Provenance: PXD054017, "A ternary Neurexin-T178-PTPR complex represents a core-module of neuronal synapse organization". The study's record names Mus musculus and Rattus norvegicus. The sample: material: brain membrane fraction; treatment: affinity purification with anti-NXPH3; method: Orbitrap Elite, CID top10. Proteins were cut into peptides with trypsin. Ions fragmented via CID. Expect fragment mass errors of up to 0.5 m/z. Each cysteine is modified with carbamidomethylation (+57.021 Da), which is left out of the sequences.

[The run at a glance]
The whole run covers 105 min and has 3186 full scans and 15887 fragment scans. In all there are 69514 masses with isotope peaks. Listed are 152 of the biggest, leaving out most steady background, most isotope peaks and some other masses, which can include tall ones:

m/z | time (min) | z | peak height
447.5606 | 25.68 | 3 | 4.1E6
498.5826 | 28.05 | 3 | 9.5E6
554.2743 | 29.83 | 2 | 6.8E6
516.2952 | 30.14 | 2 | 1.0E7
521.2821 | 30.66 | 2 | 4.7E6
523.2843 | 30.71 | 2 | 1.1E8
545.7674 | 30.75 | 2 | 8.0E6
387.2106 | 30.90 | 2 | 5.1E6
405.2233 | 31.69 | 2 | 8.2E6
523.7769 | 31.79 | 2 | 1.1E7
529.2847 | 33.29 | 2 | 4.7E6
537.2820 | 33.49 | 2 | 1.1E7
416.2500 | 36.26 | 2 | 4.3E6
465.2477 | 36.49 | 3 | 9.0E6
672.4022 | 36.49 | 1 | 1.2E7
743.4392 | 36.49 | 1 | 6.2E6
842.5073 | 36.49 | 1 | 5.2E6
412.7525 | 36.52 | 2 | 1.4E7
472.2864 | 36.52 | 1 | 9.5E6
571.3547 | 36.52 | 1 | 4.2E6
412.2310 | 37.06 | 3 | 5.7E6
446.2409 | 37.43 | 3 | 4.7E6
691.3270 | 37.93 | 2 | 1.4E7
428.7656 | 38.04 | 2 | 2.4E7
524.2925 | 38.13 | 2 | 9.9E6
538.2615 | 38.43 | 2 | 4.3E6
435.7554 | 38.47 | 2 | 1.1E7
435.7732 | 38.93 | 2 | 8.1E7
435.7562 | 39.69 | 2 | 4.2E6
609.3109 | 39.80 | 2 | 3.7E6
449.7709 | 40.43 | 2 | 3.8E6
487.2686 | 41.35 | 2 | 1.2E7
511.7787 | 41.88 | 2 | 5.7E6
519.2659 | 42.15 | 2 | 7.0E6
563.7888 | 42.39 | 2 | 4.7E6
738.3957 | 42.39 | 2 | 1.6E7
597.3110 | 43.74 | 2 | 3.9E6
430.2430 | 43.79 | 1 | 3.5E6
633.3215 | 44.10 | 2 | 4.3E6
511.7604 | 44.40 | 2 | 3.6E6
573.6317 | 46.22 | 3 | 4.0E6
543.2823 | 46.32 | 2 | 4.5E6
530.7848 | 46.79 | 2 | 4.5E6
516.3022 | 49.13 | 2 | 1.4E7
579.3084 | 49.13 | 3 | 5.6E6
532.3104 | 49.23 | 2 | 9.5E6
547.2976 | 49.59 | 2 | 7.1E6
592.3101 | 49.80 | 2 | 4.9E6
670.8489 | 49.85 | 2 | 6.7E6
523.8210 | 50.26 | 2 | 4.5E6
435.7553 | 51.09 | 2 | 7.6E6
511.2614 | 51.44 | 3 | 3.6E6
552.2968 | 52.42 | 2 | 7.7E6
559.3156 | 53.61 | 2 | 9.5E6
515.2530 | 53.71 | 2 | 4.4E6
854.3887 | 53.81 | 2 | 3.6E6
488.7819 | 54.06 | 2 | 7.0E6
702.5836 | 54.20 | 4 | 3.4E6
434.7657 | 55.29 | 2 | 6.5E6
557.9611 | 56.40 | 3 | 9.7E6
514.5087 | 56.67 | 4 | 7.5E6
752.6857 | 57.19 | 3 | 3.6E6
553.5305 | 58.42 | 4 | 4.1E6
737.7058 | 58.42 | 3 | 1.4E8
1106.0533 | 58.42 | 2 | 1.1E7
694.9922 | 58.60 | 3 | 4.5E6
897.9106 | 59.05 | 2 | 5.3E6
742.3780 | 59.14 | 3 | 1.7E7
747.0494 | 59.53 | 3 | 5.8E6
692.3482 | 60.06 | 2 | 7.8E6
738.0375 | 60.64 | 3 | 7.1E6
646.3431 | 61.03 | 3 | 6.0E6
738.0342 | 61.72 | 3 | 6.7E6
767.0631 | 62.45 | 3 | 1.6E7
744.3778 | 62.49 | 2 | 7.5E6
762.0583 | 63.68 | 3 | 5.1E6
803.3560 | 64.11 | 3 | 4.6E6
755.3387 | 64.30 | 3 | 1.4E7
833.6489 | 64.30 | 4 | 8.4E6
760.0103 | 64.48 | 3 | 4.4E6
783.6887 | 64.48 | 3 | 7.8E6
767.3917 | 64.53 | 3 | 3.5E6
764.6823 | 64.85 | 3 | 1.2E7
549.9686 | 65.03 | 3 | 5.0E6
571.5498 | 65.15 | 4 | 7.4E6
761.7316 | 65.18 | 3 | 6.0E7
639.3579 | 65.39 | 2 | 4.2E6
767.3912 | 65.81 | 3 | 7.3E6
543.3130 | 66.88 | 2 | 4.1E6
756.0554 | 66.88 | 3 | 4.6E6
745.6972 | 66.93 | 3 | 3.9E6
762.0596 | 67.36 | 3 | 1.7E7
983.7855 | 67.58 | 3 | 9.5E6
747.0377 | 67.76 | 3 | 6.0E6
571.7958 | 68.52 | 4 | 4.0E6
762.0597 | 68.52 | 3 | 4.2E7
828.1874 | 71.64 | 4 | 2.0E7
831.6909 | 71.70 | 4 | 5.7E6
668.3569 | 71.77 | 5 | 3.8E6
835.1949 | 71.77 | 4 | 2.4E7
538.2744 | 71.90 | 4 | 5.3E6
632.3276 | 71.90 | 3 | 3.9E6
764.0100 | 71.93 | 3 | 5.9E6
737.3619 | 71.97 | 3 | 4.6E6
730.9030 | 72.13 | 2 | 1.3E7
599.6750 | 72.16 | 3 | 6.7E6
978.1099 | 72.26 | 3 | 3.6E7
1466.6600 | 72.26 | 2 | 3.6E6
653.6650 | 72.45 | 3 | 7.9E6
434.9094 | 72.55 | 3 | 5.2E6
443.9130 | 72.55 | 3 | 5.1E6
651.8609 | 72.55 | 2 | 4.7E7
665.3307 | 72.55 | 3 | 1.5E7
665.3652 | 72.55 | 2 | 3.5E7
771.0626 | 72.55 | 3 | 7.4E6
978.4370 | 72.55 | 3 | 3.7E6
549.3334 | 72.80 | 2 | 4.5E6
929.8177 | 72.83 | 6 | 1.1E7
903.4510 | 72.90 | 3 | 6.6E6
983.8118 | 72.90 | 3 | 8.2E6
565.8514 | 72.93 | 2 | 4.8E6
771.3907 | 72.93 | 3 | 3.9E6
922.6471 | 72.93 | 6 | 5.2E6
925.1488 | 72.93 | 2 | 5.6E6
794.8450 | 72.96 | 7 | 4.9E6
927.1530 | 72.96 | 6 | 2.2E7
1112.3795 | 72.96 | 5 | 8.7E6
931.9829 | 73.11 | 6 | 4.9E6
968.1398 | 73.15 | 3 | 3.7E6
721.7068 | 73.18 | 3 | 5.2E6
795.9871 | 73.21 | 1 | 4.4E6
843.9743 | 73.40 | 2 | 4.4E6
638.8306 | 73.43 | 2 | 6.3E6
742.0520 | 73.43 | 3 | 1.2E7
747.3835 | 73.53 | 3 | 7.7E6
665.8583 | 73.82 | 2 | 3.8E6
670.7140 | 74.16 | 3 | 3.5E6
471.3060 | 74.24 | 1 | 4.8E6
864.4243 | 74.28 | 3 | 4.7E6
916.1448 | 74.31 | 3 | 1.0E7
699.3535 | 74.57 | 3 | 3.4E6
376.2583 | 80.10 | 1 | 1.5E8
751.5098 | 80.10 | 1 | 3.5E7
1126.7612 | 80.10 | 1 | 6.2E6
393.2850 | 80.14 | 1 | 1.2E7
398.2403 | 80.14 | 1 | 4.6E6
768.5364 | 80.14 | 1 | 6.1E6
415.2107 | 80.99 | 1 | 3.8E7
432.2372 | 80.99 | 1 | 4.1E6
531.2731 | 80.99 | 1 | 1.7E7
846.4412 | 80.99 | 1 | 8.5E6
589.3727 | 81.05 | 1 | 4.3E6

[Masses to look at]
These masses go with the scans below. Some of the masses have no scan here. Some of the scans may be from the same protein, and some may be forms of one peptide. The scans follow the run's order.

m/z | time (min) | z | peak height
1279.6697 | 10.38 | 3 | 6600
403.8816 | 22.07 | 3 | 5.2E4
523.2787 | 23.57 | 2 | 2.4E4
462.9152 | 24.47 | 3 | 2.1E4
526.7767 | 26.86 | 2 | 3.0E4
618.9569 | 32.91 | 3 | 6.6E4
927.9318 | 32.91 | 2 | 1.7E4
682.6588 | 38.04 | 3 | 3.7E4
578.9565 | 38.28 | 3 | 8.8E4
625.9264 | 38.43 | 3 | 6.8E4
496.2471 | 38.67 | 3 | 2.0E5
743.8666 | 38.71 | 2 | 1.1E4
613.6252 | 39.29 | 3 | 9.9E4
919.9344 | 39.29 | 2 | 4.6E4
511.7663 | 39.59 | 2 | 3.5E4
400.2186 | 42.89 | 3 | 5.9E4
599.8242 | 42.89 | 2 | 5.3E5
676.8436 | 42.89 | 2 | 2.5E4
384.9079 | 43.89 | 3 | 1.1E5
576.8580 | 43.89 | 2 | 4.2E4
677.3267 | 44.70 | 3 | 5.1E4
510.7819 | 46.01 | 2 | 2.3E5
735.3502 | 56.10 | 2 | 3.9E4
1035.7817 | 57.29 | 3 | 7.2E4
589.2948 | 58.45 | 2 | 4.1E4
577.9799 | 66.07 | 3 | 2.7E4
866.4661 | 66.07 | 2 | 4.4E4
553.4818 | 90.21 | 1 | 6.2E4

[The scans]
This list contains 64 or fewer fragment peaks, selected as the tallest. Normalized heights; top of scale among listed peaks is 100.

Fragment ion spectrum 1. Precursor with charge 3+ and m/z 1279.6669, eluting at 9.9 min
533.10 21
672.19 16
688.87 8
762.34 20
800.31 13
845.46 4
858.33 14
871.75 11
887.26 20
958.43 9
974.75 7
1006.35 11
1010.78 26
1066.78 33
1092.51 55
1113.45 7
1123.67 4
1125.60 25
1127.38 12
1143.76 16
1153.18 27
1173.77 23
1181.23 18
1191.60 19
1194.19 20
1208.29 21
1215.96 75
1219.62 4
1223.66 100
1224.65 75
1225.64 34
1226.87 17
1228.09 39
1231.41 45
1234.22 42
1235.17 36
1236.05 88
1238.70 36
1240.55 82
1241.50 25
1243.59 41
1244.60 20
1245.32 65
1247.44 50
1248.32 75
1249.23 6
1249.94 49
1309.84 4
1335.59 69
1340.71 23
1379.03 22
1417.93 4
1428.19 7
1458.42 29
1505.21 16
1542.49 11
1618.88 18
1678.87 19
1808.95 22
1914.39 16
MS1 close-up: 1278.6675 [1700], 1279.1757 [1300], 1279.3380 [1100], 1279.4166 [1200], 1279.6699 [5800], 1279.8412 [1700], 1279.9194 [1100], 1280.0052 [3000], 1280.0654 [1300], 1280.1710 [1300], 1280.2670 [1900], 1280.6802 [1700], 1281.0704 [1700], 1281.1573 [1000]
Proposed sequence: unknown

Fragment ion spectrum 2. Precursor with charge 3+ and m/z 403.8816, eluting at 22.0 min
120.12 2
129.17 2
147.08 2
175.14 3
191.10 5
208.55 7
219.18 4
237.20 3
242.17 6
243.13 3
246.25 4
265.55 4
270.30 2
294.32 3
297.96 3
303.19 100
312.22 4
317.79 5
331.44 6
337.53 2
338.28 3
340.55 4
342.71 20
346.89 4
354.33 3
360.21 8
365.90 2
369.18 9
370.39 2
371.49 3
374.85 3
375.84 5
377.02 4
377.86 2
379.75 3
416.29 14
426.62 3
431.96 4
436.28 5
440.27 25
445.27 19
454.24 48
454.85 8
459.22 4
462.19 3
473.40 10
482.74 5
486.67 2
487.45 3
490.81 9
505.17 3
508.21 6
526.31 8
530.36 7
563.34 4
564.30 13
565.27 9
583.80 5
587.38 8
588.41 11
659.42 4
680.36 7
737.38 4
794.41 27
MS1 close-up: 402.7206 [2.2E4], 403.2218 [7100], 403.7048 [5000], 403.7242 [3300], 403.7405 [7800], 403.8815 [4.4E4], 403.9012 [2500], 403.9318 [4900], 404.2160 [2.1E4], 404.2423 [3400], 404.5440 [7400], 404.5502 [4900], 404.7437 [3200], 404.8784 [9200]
Proposed sequence: TVHTSPGGGLGAR - 0.99
Matched peaks: 175.14 y1 | 246.25 y2 | 303.19 y3 | 416.29 y4 | 473.40 y5 | 530.36 y6 | 587.38 y7 | 294.32 y7^2 | 342.71 y8^2 | 338.28 b3 | 526.31 b5 | 312.22 b6^2 | 680.36 b7 | 737.38 b8 | 369.18 b8^2 | 794.41 b9 | 454.24 b10^2 | 482.74 b11^2 | 445.27 b10-H2O^2

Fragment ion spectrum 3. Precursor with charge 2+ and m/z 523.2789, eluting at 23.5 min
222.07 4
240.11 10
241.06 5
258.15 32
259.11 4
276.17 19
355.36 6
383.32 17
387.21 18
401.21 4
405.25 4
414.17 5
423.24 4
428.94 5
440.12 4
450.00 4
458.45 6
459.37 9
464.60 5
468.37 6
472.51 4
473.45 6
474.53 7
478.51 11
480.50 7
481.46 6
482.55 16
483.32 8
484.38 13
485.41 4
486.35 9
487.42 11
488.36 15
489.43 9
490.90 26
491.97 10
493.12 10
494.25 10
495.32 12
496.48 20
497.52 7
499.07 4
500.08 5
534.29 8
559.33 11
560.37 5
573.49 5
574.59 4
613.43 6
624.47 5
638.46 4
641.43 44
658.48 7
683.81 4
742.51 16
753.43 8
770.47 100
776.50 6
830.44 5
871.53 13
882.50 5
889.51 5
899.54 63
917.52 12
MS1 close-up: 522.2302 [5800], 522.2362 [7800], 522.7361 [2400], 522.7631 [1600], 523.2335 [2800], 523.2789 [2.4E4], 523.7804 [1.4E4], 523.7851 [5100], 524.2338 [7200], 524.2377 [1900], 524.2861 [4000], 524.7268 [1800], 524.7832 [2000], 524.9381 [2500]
Proposed sequence: RLLEEEEK - 0.99
Matched peaks: 276.17 y2 | 405.25 y3 | 534.29 y4 | 776.50 y6 | 889.51 y7 | 383.32 b3 | 641.43 b5 | 770.47 b6 | 899.54 b7 | 387.21 y3-H2O | 495.32 b4-NH3 | 624.47 b5-NH3 | 753.43 b6-NH3 | 882.50 b7-NH3 | 355.36 a3 | 484.38 a4 | 613.43 a5 | 742.51 a6 | 871.53 y7-H2O or a7

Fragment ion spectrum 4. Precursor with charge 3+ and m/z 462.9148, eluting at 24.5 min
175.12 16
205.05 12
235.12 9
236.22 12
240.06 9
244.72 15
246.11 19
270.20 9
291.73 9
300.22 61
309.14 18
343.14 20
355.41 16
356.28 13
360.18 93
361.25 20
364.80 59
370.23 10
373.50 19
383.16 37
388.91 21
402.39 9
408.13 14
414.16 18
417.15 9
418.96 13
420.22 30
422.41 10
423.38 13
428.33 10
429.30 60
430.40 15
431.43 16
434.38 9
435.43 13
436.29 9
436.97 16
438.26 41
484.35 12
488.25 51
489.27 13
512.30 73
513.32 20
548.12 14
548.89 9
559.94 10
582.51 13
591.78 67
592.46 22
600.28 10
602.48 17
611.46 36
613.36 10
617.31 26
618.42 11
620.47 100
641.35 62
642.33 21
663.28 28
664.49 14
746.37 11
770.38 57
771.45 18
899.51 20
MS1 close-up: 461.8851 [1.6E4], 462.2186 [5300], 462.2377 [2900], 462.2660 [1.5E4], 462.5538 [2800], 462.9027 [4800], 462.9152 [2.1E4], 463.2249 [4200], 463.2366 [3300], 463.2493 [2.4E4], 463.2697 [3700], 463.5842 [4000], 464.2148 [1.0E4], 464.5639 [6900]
Against scan 3, the neutral mass is about 341.18 Da heavier. The peaks in common include scan 3's b3, b5, b6 and b7. Shifted by that mass: that scan's y2 to 617.31 (y5 here), y3 to 746.37 (y6 here).
Proposed sequence: RLLEEEEKNAR - 0.99
Matched peaks: 175.12 y1 | 246.11 y2 | 360.18 y3 | 488.25 y4 | 617.31 y5 | 309.14 y5^2 | 746.37 y6 | 438.26 y7^2 | 270.20 b2 | 383.16 b3 | 512.30 b4 | 641.35 b5 | 770.38 b6 | 899.51 b7 | 484.35 a4 | 343.14 y3-NH3 or b8^3 | 361.25 y3 M+1 | 489.27 y4 M+1 | 513.32 b4 M+1 | 618.42 y5 M+1 | 642.33 b5 M+1 | 771.45 b6 M+1

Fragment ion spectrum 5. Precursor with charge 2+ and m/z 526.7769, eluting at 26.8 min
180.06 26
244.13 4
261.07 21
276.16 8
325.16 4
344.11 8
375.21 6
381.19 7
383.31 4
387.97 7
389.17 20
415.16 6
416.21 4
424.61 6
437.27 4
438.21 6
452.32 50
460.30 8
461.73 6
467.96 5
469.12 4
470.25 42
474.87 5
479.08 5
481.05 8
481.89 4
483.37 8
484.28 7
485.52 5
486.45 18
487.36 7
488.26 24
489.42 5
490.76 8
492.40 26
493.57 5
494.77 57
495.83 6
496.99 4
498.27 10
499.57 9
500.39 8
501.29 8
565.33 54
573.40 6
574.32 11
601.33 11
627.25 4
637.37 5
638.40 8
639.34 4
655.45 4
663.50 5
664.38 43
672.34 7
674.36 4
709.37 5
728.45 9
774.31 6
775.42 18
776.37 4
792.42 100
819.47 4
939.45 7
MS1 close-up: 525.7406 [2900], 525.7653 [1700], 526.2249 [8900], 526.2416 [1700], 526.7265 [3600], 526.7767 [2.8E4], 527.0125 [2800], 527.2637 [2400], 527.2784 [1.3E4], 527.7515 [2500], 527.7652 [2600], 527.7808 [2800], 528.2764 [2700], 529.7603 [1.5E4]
Proposed sequence: IM[Oxidation]QVIAM[Oxidation]SK - 0.99
Matched peaks: 381.19 y3 | 452.32 y4 | 565.33 y5 | 664.38 y6 | 792.42 y7 | 939.45 y8 | 261.07 b2 | 389.17 b3 | 488.26 b4 | 601.33 b5 | 672.34 b6 | 819.47 b7 | 775.42 y7-NH3 | 460.30 a4 | 470.25 y8^2 or b4-H2O | 489.42 b4 M+1 | 776.37 y7-NH3 M+1

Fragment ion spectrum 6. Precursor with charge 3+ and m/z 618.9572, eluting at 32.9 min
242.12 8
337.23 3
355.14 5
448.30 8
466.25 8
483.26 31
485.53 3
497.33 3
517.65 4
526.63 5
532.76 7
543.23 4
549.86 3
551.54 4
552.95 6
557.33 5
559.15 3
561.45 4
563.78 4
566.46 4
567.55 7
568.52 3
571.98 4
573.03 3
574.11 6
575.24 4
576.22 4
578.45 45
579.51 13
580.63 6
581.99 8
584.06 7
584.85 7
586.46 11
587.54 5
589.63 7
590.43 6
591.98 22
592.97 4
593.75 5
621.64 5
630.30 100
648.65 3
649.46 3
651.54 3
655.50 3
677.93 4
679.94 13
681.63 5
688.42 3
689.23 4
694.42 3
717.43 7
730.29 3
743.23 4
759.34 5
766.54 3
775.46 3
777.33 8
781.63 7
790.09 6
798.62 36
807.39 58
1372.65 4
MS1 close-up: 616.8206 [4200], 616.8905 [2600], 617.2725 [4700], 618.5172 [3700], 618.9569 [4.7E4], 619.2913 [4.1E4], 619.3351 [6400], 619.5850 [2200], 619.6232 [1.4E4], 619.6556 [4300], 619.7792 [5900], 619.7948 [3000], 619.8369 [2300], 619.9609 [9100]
Proposed sequence: IQPGTVPGCNNSM[Oxidation]PGGPR - 0.90
Matched peaks: 483.26 y5 | 630.30 y6 | 717.43 y7 | 581.99 y11^2 | 679.94 y13^2 | 730.29 y14^2 | 807.39 y16^2 | 242.12 b2 | 497.33 b5 | 1372.65 b13 | 466.25 y5-NH3 | 798.62 y16-H2O^2 | 578.45 b6-H2O | 579.51 b6-H2O M+1

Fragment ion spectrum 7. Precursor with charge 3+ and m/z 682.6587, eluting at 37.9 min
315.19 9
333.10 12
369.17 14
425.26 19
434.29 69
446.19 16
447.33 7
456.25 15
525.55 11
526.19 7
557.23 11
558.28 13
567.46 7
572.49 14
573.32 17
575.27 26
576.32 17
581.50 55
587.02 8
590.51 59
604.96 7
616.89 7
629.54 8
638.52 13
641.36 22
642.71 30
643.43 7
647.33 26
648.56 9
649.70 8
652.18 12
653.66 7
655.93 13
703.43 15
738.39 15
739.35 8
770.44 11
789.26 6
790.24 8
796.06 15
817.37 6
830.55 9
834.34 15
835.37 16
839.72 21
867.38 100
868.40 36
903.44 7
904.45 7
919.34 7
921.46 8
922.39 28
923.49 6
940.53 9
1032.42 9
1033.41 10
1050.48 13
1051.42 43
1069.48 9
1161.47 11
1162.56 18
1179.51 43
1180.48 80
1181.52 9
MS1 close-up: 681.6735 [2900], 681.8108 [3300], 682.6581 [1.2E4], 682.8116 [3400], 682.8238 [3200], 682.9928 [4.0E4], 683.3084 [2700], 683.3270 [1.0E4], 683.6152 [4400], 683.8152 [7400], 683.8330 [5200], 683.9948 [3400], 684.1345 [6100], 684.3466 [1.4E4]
Proposed sequence: KM[Oxidation]SLQVMDTEPEGQSPPR - 0.70; or KMSLQVM[Oxidation]DTEPEGQSPPR - 0.20
The doubt is over which residue is modified.
Matched peaks for the leading candidate: 369.17 y3 | 456.25 y4 | 641.36 y6 | 770.44 y7 | 867.38 y8 | 434.29 y8^2 | 834.34 b7 | 1050.48 b9 | 526.19 b9^2 | 1179.51 b10 | 590.51 b10^2 | 796.06 b14^2 | 817.37 b7-NH3 | 1161.47 b10-H2O | 581.50 b10-H2O^2 | 830.55 b15-H2O^2 | 921.46 a8 | 703.43 b6 or b12^2 | 868.40 y8 M+1

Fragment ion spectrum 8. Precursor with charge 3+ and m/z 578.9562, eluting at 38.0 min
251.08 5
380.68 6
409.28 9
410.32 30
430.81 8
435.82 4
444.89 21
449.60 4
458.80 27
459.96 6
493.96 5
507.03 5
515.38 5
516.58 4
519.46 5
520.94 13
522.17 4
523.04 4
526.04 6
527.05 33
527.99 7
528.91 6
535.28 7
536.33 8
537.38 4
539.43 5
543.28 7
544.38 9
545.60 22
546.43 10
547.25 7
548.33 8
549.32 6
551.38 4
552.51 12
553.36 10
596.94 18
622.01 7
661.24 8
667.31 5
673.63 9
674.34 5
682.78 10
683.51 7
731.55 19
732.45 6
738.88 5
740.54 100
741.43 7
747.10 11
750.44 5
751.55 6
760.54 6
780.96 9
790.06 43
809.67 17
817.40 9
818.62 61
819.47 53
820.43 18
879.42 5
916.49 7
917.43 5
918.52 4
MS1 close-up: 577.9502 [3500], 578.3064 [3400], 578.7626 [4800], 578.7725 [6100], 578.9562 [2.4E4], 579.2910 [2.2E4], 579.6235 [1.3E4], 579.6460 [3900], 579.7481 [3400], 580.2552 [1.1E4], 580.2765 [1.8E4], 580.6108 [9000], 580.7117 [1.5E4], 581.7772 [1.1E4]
Proposed sequence: VGVN[Deamidated]GDHHVPGNQYLK - 0.95
Matched peaks: 551.38 y4 | 596.94 y10^2 | 682.78 y12^2 | 740.54 y13^2 | 790.06 y14^2 | 818.62 y15^2 | 543.28 b6 | 817.40 b8 | 409.28 b8^2 | 916.49 b9 | 458.80 b9^2 | 731.55 y13-H2O^2 | 780.96 y14-H2O^2 | 410.32 y7^2 or b5-H2O | 527.05 y14^3 or b11-H2O^2 | 917.43 b9 M+1

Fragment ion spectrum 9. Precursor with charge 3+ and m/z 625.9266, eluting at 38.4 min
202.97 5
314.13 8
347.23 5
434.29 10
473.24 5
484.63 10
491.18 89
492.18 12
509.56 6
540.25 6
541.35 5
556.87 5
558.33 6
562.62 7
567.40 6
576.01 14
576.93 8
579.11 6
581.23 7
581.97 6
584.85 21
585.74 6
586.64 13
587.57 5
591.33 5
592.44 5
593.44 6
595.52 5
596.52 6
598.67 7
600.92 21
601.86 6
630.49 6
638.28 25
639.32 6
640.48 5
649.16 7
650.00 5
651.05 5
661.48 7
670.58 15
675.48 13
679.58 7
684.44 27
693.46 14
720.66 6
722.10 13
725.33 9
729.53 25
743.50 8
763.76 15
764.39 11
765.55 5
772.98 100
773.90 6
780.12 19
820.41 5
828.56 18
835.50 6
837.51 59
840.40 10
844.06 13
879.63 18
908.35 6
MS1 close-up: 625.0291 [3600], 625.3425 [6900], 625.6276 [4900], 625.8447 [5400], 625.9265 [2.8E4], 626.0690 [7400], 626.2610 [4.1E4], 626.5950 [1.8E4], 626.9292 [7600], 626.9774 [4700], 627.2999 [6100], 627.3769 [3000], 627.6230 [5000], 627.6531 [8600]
Proposed sequence: DSESCESLKDSFGSGDR - 0.99
Matched peaks: 347.23 y3 | 434.29 y4 | 491.18 y5 | 638.28 y6 | 725.33 y7 | 840.40 y8 | 484.63 y9^2 | 584.85 y11^2 | 729.53 y13^2 | 772.98 y14^2 | 837.51 y15^2 | 579.11 b5 | 908.35 b8 | 693.46 b12^2 | 722.10 b13^2 | 473.24 y5-H2O | 828.56 y15-H2O^2 | 314.13 b3-H2O | 684.44 b12-H2O^2 | 576.01 y11-H2O^2 or b10^2 | 492.18 y5 M+1 | 639.32 y6 M+1

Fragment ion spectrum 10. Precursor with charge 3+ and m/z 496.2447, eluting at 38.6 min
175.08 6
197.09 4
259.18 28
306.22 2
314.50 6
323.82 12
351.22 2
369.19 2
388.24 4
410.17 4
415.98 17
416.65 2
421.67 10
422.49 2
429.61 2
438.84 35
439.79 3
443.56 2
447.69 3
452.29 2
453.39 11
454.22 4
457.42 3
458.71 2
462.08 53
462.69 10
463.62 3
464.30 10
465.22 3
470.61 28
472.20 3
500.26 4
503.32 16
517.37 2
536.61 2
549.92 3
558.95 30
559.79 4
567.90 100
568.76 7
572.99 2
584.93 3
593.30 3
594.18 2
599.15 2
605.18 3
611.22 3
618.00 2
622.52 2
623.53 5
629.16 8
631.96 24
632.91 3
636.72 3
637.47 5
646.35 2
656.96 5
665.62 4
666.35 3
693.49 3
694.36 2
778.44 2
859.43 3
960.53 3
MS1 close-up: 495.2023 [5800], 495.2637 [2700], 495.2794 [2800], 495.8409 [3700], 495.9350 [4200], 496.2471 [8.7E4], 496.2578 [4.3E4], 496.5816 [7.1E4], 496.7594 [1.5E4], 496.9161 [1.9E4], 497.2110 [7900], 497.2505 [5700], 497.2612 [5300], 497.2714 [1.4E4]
Proposed sequence: [Gln->pyro-Glu]-QIKEETEEWRR - 0.90
Matched peaks: 175.08 y1 | 517.37 y3 | 646.35 y4 | 323.82 y4^2 | 388.24 y5^2 | 438.84 y6^2 | 503.32 y7^2 | 567.90 y8^2 | 631.96 y9^2 | 611.22 b5 | 306.22 b5^2 | 656.96 b10^2 | 558.95 y8-H2O^2 | 453.39 y10-H2O^3 | 464.30 b4-H2O | 197.09 a2 | 259.18 y3^2 or y5^3 | 421.67 b7^2 or y9^3

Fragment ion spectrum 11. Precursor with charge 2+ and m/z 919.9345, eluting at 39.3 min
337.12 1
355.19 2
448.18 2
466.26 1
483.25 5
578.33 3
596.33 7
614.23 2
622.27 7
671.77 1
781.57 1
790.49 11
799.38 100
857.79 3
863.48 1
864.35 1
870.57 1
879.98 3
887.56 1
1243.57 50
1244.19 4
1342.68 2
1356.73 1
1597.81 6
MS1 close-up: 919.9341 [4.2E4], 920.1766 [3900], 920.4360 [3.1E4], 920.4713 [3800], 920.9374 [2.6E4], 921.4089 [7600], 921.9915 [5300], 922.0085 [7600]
Relative to scan 6, the neutral mass is about 16.00 Da lighter. The peaks in common include that scan's y5. Moved by the same mass, divided by the ion's charge: that scan's b13 to 1356.73, y16^2 to 799.38.
Proposed sequence: IQPGTVPGCNNSMPGGPR - 0.90
Matched peaks: 483.25 y5 | 1243.57 y12 | 622.27 y12^2 | 1597.81 y16 | 799.38 y16^2 | 1356.73 b13 | 790.49 y16-H2O^2 | 578.33 b6-H2O

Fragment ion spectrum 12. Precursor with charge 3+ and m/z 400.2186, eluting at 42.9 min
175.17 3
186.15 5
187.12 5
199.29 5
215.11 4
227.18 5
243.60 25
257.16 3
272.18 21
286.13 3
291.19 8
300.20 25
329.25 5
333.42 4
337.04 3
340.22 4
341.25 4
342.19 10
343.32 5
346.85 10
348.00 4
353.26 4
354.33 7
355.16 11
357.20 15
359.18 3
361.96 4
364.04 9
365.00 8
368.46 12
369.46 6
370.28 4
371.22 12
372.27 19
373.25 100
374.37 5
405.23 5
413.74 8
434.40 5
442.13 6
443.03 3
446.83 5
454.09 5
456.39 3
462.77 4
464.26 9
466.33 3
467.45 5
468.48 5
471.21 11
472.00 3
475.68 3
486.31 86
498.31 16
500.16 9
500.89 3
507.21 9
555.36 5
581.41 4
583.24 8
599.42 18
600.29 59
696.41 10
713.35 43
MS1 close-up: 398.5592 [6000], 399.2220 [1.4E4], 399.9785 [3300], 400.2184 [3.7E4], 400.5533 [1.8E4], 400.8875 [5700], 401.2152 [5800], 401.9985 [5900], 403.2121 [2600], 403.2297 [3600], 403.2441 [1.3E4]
Proposed sequence: ANADVEIITPR - 0.99
Matched peaks: 175.17 y1 | 272.18 y2 | 373.25 y3 | 486.31 y4 | 599.42 y5 | 300.20 y5^2 | 507.21 y9^2 | 186.15 b2 | 257.16 b3 | 372.27 b4 | 471.21 b5 | 600.29 b6 | 713.35 b7 | 357.20 b7^2 | 413.74 b8^2 | 464.26 b9^2 | 498.31 y9-H2O^2 | 583.24 b6-NH3 | 355.16 b4-NH3 or y3-H2O | 374.37 y3 M+1

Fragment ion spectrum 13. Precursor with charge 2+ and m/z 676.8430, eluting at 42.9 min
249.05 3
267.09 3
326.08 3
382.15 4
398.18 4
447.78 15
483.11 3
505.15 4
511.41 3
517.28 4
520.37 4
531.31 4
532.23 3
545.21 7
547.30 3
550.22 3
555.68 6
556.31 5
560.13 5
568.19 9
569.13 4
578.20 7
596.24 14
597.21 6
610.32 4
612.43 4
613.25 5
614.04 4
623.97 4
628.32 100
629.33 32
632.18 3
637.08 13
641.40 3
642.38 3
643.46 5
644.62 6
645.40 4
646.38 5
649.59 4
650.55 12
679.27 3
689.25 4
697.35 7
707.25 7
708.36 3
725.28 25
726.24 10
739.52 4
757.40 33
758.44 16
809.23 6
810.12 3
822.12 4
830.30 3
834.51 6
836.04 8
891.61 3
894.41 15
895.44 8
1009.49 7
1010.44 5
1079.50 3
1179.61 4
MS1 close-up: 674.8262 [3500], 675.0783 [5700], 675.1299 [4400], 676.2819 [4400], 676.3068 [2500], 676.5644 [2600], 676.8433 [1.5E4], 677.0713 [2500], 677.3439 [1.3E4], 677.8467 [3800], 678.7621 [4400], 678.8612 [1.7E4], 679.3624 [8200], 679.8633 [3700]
Proposed sequence: [Formyl]-TLTDHEPSGIVR - 0.75; or T[Formyl]LTDHEPSGIVR - 0.15
The doubt is over which residue is modified.
Matched peaks for the leading candidate: 531.31 y5 | 628.32 y6 | 757.40 y7 | 894.41 y8 | 447.78 y8^2 | 1009.49 y9 | 596.24 b5 | 725.28 b6 | 1079.50 b10 | 610.32 y6-H2O | 326.08 b3-H2O | 578.20 b5-H2O | 707.25 b6-H2O | 568.19 a5 | 597.21 b5 M+1 | 629.33 y6 M+1 | 708.36 b6-H2O M+1 | 726.24 b6 M+1 | 758.44 y7 M+1 | 895.44 y8 M+1 | 1010.44 y9 M+1

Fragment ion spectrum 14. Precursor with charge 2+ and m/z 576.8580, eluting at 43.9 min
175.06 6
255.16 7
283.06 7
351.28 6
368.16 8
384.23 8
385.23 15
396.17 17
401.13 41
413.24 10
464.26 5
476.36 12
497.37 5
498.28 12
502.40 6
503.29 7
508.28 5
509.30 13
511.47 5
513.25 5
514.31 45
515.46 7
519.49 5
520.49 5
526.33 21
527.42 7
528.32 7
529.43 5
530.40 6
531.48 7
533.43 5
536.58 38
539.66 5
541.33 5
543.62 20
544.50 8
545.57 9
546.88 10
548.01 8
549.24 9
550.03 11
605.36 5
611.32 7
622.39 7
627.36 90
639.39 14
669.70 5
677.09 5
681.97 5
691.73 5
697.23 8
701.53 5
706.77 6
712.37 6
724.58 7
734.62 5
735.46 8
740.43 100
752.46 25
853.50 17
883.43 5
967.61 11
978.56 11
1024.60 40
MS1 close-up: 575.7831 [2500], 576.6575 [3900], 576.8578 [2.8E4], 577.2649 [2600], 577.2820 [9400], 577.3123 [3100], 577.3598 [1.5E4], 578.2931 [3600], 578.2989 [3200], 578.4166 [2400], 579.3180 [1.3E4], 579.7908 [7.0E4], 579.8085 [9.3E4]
Proposed sequence: KGNIILIPER - 0.99
Matched peaks: 175.06 y1 | 401.13 y3 | 514.31 y4 | 627.36 y5 | 740.43 y6 | 853.50 y7 | 967.61 y8 | 1024.60 y9 | 413.24 b4 | 526.33 b5 | 639.39 b6 | 752.46 b7 | 978.56 b9 | 384.23 y3-NH3 | 283.06 b3-NH3 | 396.17 b4-NH3 | 508.28 b5-H2O | 509.30 b5-NH3 | 622.39 b6-NH3 | 735.46 b7-NH3 | 385.23 a4 | 498.28 a5 | 515.46 y4 M+1 | 527.42 b5 M+1

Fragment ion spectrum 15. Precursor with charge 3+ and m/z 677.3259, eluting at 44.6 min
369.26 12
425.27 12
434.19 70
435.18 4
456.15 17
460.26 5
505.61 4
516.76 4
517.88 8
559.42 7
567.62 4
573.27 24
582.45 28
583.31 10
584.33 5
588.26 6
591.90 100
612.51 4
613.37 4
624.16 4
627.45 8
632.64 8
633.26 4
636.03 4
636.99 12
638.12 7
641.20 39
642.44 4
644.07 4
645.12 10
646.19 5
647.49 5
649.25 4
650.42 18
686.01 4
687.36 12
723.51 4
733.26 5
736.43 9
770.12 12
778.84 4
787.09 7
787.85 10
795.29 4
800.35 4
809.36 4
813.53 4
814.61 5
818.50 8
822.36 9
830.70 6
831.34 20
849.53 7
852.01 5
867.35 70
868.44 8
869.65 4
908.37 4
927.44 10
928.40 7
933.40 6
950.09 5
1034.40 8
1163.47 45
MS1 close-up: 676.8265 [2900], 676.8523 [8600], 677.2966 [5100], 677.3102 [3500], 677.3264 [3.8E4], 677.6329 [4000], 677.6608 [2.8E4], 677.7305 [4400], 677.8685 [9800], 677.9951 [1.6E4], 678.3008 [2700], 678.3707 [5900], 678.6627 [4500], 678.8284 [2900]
Proposed sequence: KMSLQVMDTEPEGQSPPR - 0.99
Matched peaks: 369.26 y3 | 456.15 y4 | 641.20 y6 | 867.35 y8 | 434.19 y8^2 | 460.26 b4 | 588.26 b5 | 687.36 b6 | 818.50 b7 | 933.40 b8 | 1034.40 b9 | 517.88 b9^2 | 1163.47 b10 | 582.45 b10^2 | 787.85 b14^2 | 831.34 b15^2 | 800.35 b7-H2O | 573.27 b10-H2O^2 | 822.36 b15-H2O^2 | 868.44 y8 M+1

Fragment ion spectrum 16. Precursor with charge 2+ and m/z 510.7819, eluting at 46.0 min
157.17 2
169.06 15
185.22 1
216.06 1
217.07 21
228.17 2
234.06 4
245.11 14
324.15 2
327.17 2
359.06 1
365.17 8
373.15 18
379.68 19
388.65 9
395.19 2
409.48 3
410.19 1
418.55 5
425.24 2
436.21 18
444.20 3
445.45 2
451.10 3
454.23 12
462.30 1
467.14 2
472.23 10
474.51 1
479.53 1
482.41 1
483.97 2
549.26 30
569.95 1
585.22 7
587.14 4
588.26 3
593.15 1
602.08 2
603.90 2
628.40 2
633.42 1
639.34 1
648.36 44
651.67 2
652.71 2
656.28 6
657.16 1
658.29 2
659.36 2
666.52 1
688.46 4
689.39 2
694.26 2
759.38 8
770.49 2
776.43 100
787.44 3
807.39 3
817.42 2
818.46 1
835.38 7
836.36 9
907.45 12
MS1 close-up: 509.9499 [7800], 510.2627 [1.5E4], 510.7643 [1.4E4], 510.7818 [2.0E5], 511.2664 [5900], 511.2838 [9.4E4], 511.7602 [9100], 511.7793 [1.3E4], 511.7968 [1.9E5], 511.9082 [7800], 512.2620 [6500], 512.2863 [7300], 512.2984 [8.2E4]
Proposed sequence: IMQVIAMSK - 0.99
Matched peaks: 234.06 y2 | 365.17 y3 | 436.21 y4 | 549.26 y5 | 648.36 y6 | 776.43 y7 | 388.65 y7^2 | 907.45 y8 | 245.11 b2 | 373.15 b3 | 472.23 b4 | 585.22 b5 | 656.28 b6 | 787.44 b7 | 379.68 y7-H2O^2 | 444.20 a4 | 217.07 a2 or y2-NH3 | 454.23 b4-H2O or y8^2 | 759.38 y7-NH3 or a7 | 657.16 b6 M+1

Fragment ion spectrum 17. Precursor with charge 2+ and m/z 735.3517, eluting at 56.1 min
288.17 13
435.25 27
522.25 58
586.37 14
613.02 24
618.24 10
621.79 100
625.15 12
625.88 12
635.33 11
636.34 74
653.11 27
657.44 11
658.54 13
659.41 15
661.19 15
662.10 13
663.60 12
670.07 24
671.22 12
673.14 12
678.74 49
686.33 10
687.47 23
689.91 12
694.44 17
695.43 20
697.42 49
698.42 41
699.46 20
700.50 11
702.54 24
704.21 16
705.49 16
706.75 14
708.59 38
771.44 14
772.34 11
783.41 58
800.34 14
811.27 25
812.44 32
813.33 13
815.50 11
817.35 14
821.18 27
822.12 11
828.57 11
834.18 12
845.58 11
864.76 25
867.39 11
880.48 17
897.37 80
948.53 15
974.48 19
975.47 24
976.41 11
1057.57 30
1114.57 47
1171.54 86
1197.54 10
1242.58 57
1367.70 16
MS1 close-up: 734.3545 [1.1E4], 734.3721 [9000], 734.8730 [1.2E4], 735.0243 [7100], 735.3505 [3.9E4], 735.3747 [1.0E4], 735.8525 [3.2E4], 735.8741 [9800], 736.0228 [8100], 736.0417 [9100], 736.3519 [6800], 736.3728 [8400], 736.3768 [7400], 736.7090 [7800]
Proposed sequence: INAGGCNFNSFLR - 0.99
Matched peaks: 288.17 y2 | 435.25 y3 | 522.25 y4 | 636.34 y5 | 783.41 y6 | 897.37 y7 | 1057.57 y8 | 1114.57 y9 | 1171.54 y10 | 586.37 y10^2 | 1242.58 y11 | 621.79 y11^2 | 678.74 y12^2 | 948.53 b9 | 880.48 y7-NH3 | 817.35 b8-NH3

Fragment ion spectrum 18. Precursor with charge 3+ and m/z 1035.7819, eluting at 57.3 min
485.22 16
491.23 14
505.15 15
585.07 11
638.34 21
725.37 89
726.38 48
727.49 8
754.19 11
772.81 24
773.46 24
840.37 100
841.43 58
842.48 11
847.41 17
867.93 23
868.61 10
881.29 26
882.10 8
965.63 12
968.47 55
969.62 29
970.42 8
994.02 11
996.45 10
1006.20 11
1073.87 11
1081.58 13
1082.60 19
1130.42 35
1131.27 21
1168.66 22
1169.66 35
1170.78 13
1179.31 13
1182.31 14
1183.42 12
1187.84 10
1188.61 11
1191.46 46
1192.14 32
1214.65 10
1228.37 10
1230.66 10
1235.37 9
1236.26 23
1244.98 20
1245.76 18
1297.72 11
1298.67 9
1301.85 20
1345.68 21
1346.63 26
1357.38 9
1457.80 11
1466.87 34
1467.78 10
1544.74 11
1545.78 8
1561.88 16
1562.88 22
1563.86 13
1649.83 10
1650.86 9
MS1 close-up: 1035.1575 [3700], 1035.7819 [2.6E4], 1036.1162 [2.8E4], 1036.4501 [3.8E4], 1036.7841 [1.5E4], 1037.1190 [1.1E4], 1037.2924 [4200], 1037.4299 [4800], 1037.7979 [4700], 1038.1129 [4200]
Compared with scan 9, the neutral mass is about 1229.57 Da heavier. Shared peaks include that scan's y5, y6, y7, y8 and y11^2.
Proposed sequence: [Gln->pyro-Glu]-QTYELNDLNRDSESCESLKDSFGSGDR - 0.99
Matched peaks: 491.23 y5 | 638.34 y6 | 725.37 y7 | 840.37 y8 | 968.47 y9 | 1081.58 y10 | 1168.66 y11 | 585.07 y11^2 | 1297.72 y12 | 1544.74 y14 | 1130.42 y20^2 | 1187.84 y21^2 | 867.93 y23^3 | 505.15 b4 | 847.41 b7 | 1230.66 b10 | 1345.68 b11 | 1191.46 b20^2 | 726.38 y7 M+1 | 841.43 y8 M+1 | 1298.67 y12 M+1 | 1545.78 y14 M+1

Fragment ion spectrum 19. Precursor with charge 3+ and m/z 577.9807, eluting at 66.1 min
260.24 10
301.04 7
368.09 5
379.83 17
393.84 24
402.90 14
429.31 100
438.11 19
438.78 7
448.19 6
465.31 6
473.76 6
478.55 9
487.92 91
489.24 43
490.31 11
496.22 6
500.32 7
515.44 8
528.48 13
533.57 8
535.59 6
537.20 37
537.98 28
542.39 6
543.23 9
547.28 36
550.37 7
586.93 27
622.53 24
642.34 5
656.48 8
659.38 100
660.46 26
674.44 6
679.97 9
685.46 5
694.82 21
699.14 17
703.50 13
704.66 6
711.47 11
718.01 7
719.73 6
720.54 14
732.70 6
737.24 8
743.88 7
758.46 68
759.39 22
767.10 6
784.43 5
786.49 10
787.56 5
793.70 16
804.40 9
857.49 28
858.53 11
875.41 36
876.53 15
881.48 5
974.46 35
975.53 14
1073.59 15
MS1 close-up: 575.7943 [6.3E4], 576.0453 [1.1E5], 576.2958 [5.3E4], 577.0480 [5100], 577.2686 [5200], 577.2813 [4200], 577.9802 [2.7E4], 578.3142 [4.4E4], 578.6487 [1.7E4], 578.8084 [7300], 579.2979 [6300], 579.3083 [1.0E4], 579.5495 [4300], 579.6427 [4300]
Proposed sequence: FQADLQTAVVVANDIK - 0.90
Matched peaks: 260.24 y2 | 489.24 y4 | 659.38 y6 | 758.46 y7 | 379.83 y7^2 | 857.49 y8 | 429.31 y8^2 | 515.44 y10^2 | 804.40 b7 | 875.41 b8 | 438.11 b8^2 | 974.46 b9 | 487.92 b9^2 | 1073.59 b10 | 537.20 b10^2 | 586.93 b11^2 | 622.53 b12^2 | 793.70 b15^2 | 543.23 y5-NH3 | 642.34 y6-NH3 | 528.48 b10-H2O^2 | 547.28 a5 | 490.31 y4 M+1 | 660.46 y6 M+1 | 759.39 y7 M+1 | 858.53 y8 M+1 | 876.53 b8 M+1 | 975.53 b9 M+1

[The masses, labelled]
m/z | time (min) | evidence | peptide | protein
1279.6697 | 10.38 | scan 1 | no label | -
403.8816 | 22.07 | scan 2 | TVHTSPGGGLGAR | Plppr4
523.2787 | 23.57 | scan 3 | RLLEEEEK | Specc1
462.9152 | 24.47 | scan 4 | RLLEEEEKNAR | Specc1
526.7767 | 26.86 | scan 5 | IM[Oxidation]QVIAM[Oxidation]SK | Plppr4
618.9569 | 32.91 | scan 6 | IQPGTVPGCNNSM[Oxidation]PGGPR | Plppr4
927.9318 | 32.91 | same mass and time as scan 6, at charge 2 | IQPGTVPGCNNSM[Oxidation]PGGPR | Plppr4
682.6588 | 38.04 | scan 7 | KM[Oxidation]SLQVMDTEPEGQSPPR (site uncertain) | Plppr4
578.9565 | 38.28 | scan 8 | VGVN[Deamidated]GDHHVPGNQYLK | Plppr4
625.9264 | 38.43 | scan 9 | DSESCESLKDSFGSGDR | Plppr4
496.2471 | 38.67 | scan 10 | [Gln->pyro-Glu]-QIKEETEEWRR | Specc1
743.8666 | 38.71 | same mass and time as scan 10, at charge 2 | [Gln->pyro-Glu]-QIKEETEEWRR | Specc1
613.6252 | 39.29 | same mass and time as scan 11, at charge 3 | IQPGTVPGCNNSMPGGPR | Plppr4
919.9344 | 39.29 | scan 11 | IQPGTVPGCNNSMPGGPR | Plppr4
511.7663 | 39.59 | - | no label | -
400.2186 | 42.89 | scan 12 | ANADVEIITPR | Plppr4
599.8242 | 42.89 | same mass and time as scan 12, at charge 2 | ANADVEIITPR | Plppr4
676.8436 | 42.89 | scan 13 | [Formyl]-TLTDHEPSGIVR (site uncertain) | Plppr4
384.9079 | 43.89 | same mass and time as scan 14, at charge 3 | KGNIILIPER | Plppr4
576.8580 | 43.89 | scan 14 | KGNIILIPER | Plppr4
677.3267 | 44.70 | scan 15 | KMSLQVMDTEPEGQSPPR | Plppr4
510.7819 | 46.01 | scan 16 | IMQVIAMSK | Plppr4
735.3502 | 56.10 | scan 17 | INAGGCNFNSFLR | Plppr4 (or a close relative)
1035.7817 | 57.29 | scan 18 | [Gln->pyro-Glu]-QTYELNDLNRDSESCESLKDSFGSGDR | Plppr4
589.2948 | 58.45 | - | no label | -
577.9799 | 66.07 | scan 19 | FQADLQTAVVVANDIK | Specc1
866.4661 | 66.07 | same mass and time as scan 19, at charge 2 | FQADLQTAVVVANDIK | Specc1
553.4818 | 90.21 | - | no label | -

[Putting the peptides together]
- Scans 2, 5, 6, 7, 8, 9, 11, 12, 13, 14, 15, 16, 17 and 18: 11 peptides of Phospholipid phosphatase-related protein type 4 (Plppr4, Q7TME0). These scans cover residues 33-45, 162-174, 393-403, 460-477, 490-523, 578-586, 613-624, 662-688 and 734-743 of its 766 residues. 1 of the peptides could also come from a close relative.
- Scans 3, 4, 10 and 19: 4 peptides of Cytospin-B (Specc1, Q5SXY1). These scans cover residues 713-739 and 752-762 of its 1067 residues.